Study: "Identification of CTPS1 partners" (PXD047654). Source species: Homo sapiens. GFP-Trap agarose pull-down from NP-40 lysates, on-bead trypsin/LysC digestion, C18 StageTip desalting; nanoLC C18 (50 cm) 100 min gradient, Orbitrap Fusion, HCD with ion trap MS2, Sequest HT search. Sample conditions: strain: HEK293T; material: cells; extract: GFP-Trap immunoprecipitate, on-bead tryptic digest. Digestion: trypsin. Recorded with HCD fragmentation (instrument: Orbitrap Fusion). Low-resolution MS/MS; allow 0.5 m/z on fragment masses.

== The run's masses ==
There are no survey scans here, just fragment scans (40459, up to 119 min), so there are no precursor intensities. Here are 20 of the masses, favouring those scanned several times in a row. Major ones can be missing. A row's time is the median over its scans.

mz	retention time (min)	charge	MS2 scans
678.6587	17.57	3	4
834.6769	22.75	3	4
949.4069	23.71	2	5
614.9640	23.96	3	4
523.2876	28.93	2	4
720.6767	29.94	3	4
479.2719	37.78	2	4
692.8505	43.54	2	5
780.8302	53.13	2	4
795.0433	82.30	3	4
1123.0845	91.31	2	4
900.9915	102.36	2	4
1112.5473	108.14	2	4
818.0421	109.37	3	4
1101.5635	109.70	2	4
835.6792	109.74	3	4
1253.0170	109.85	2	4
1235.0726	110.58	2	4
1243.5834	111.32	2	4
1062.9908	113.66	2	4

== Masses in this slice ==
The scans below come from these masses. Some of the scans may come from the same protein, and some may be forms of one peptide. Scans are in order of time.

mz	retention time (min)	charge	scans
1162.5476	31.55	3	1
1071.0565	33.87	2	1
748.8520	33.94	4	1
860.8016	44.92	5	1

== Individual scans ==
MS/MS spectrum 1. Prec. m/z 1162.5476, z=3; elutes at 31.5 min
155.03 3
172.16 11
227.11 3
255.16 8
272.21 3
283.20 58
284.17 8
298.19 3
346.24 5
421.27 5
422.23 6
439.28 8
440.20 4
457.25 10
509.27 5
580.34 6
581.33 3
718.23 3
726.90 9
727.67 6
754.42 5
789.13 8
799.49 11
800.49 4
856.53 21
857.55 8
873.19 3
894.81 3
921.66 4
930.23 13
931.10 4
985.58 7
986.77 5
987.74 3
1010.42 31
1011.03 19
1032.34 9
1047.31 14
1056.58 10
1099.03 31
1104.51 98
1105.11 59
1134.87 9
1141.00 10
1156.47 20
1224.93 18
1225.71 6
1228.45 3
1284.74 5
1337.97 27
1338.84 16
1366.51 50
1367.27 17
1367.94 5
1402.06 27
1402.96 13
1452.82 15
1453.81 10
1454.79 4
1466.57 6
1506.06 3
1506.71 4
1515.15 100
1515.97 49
Rank 1: SSPGQPEAGPEGAQERPSQ[Deamidated]AAPAVEAEGPGSSQAPR
Assignment confidence: 0.50
Runners-up: SSPGQPEAGPEGAQ[Deamidated]ERPSQAAPAVEAEGPGSSQAPR (0.30); SSPGQPEAGPEGAQERPSQAAPAVEAEGPGSSQAPR with an M+1 precursor (0.05)
Labelled peaks (best match): 172.16 = y3++, 439.28 = b5-H2O, 457.25 = b5, 726.90 = y15++, 754.42 = b8, 799.49 = y8, 800.49 = y8 isotope, 856.53 = y9, 857.55 = y9 isotope, 873.19 = b18-H2O++, 985.58 = y10, 986.77 = y10 isotope, 1032.34 = y21++, 1056.58 = y11, 1104.51 = y34+++, 1224.93 = y25++, 1284.74 = y13, 1337.97 = y27++ or y14-H2O, 1366.51 = y28++, 1402.06 = y29++, 1452.82 = y15, 1453.81 = y15 isotope, 1515.15 = y31++

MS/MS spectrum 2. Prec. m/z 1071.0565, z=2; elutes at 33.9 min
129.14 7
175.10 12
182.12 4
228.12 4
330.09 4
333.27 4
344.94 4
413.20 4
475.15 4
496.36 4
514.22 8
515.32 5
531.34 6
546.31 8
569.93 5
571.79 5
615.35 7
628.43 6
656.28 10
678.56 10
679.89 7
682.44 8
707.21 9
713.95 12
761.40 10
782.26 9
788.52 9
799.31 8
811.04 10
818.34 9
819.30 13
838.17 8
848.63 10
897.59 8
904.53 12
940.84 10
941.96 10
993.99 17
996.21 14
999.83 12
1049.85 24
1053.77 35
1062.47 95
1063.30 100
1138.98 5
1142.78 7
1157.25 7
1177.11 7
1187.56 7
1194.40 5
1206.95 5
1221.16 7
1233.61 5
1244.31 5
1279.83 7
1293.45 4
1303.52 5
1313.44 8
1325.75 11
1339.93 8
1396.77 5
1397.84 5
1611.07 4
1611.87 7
Rank 1: RSGASGASAAPAASAAAALAPSATR
Assignment confidence: 0.90
Runners-up: none
Labelled peaks: 129.14 = a1, 175.10 = y1, 330.09 = y3-NH3, 514.22 = y5-NH3, 531.34 = y5, 656.28 = b8-H2O, 678.56 = b17++, 713.95 = b18++, 788.52 = a10, 799.31 = b10-NH3, 999.83 = y11, 1062.47 = prec-H2O++, 1142.78 = b14, 1325.75 = y15, 1396.77 = y16, 1397.84 = y16 isotope, 1611.07 = b20

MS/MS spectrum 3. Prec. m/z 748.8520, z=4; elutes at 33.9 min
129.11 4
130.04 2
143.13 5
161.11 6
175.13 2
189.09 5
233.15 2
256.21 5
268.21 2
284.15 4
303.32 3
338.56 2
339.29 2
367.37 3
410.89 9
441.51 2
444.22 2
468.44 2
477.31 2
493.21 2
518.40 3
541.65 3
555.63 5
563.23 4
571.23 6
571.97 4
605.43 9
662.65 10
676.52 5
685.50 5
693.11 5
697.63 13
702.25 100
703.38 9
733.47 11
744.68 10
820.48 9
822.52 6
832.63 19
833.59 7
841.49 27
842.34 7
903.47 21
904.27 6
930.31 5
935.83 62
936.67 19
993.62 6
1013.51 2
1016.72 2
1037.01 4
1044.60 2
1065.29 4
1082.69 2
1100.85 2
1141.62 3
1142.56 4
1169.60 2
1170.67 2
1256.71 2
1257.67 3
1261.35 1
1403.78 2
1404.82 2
Rank 1: STPWGGSRDQEKPYFSSFDSGASTNRK
Assignment confidence: 0.99
Runners-up: none
Labelled peaks: 129.11 = y1-H2O, 161.11 = a2, 189.09 = b2, 303.32 = y2, 367.37 = y7++, 410.89 = y8++, 468.44 = y9++, 518.40 = y4, 605.43 = y5, 676.52 = y6, 702.25 = y13++, 733.47 = y7, 744.68 = prec-H2O++++, 820.48 = y8, 832.63 = y15++, 841.49 = y23+++, 903.47 = b16-H2O++ or y24+++, 935.83 = y25+++, 1169.60 = y11, 1256.71 = y12, 1403.78 = y13, 1404.82 = y13 isotope

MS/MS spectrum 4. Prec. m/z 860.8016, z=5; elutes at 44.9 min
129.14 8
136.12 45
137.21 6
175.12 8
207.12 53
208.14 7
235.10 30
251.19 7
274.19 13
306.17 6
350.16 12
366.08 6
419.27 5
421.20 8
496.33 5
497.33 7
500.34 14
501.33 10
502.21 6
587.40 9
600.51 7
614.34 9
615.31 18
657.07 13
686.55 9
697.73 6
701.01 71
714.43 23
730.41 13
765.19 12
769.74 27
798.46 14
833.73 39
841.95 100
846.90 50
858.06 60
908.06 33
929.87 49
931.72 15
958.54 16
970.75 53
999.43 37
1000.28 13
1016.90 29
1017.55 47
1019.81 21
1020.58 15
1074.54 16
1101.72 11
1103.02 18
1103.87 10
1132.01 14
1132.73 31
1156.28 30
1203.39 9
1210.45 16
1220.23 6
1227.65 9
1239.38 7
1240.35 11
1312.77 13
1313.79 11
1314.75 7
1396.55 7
Rank 1: AYADYSYASSYHQYGGAYNRVPSATNQPEKEVTEPEVR with an M+2 precursor
Assignment confidence: 0.85
Runners-up: none
Labelled peaks: 136.12 = immonium Y, 175.12 = y1, 207.12 = a2, 235.10 = b2, 274.19 = y2, 306.17 = b3, 366.08 = y6++, 421.20 = b4, 500.34 = y4, 657.07 = y11++, 730.41 = y6, 858.06 = y23+++ or b23+++, 958.54 = y8, 1019.81 = y27+++, 1103.02 = y29+++, 1312.77 = y11, 1313.79 = y11 isotope, 1396.55 = y25++

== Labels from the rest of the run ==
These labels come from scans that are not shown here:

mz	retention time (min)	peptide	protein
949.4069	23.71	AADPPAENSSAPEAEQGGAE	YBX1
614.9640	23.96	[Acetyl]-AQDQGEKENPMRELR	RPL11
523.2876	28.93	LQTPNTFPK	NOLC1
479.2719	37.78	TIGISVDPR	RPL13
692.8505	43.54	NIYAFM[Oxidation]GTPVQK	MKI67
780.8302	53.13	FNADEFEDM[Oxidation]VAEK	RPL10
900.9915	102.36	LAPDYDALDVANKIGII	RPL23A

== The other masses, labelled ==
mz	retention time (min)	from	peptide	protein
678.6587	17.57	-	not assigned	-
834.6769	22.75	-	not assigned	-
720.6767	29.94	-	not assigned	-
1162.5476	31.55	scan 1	SSPGQPEAGPEGAQERPSQ[Deamidated]AAPAVEAEGPGSSQAPR (only a guess)	TXLNA, if the peptide is right
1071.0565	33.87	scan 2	RSGASGASAAPAASAAAALAPSATR	CENPV
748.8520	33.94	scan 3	STPWGGSRDQEKPYFSSFDSGASTNRK	NUP42
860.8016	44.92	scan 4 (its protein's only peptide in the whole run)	AYADYSYASSYHQYGGAYNRVPSATNQPEKEVTEPEVR with an M+2 precursor	DLX5 (rests on one peptide)
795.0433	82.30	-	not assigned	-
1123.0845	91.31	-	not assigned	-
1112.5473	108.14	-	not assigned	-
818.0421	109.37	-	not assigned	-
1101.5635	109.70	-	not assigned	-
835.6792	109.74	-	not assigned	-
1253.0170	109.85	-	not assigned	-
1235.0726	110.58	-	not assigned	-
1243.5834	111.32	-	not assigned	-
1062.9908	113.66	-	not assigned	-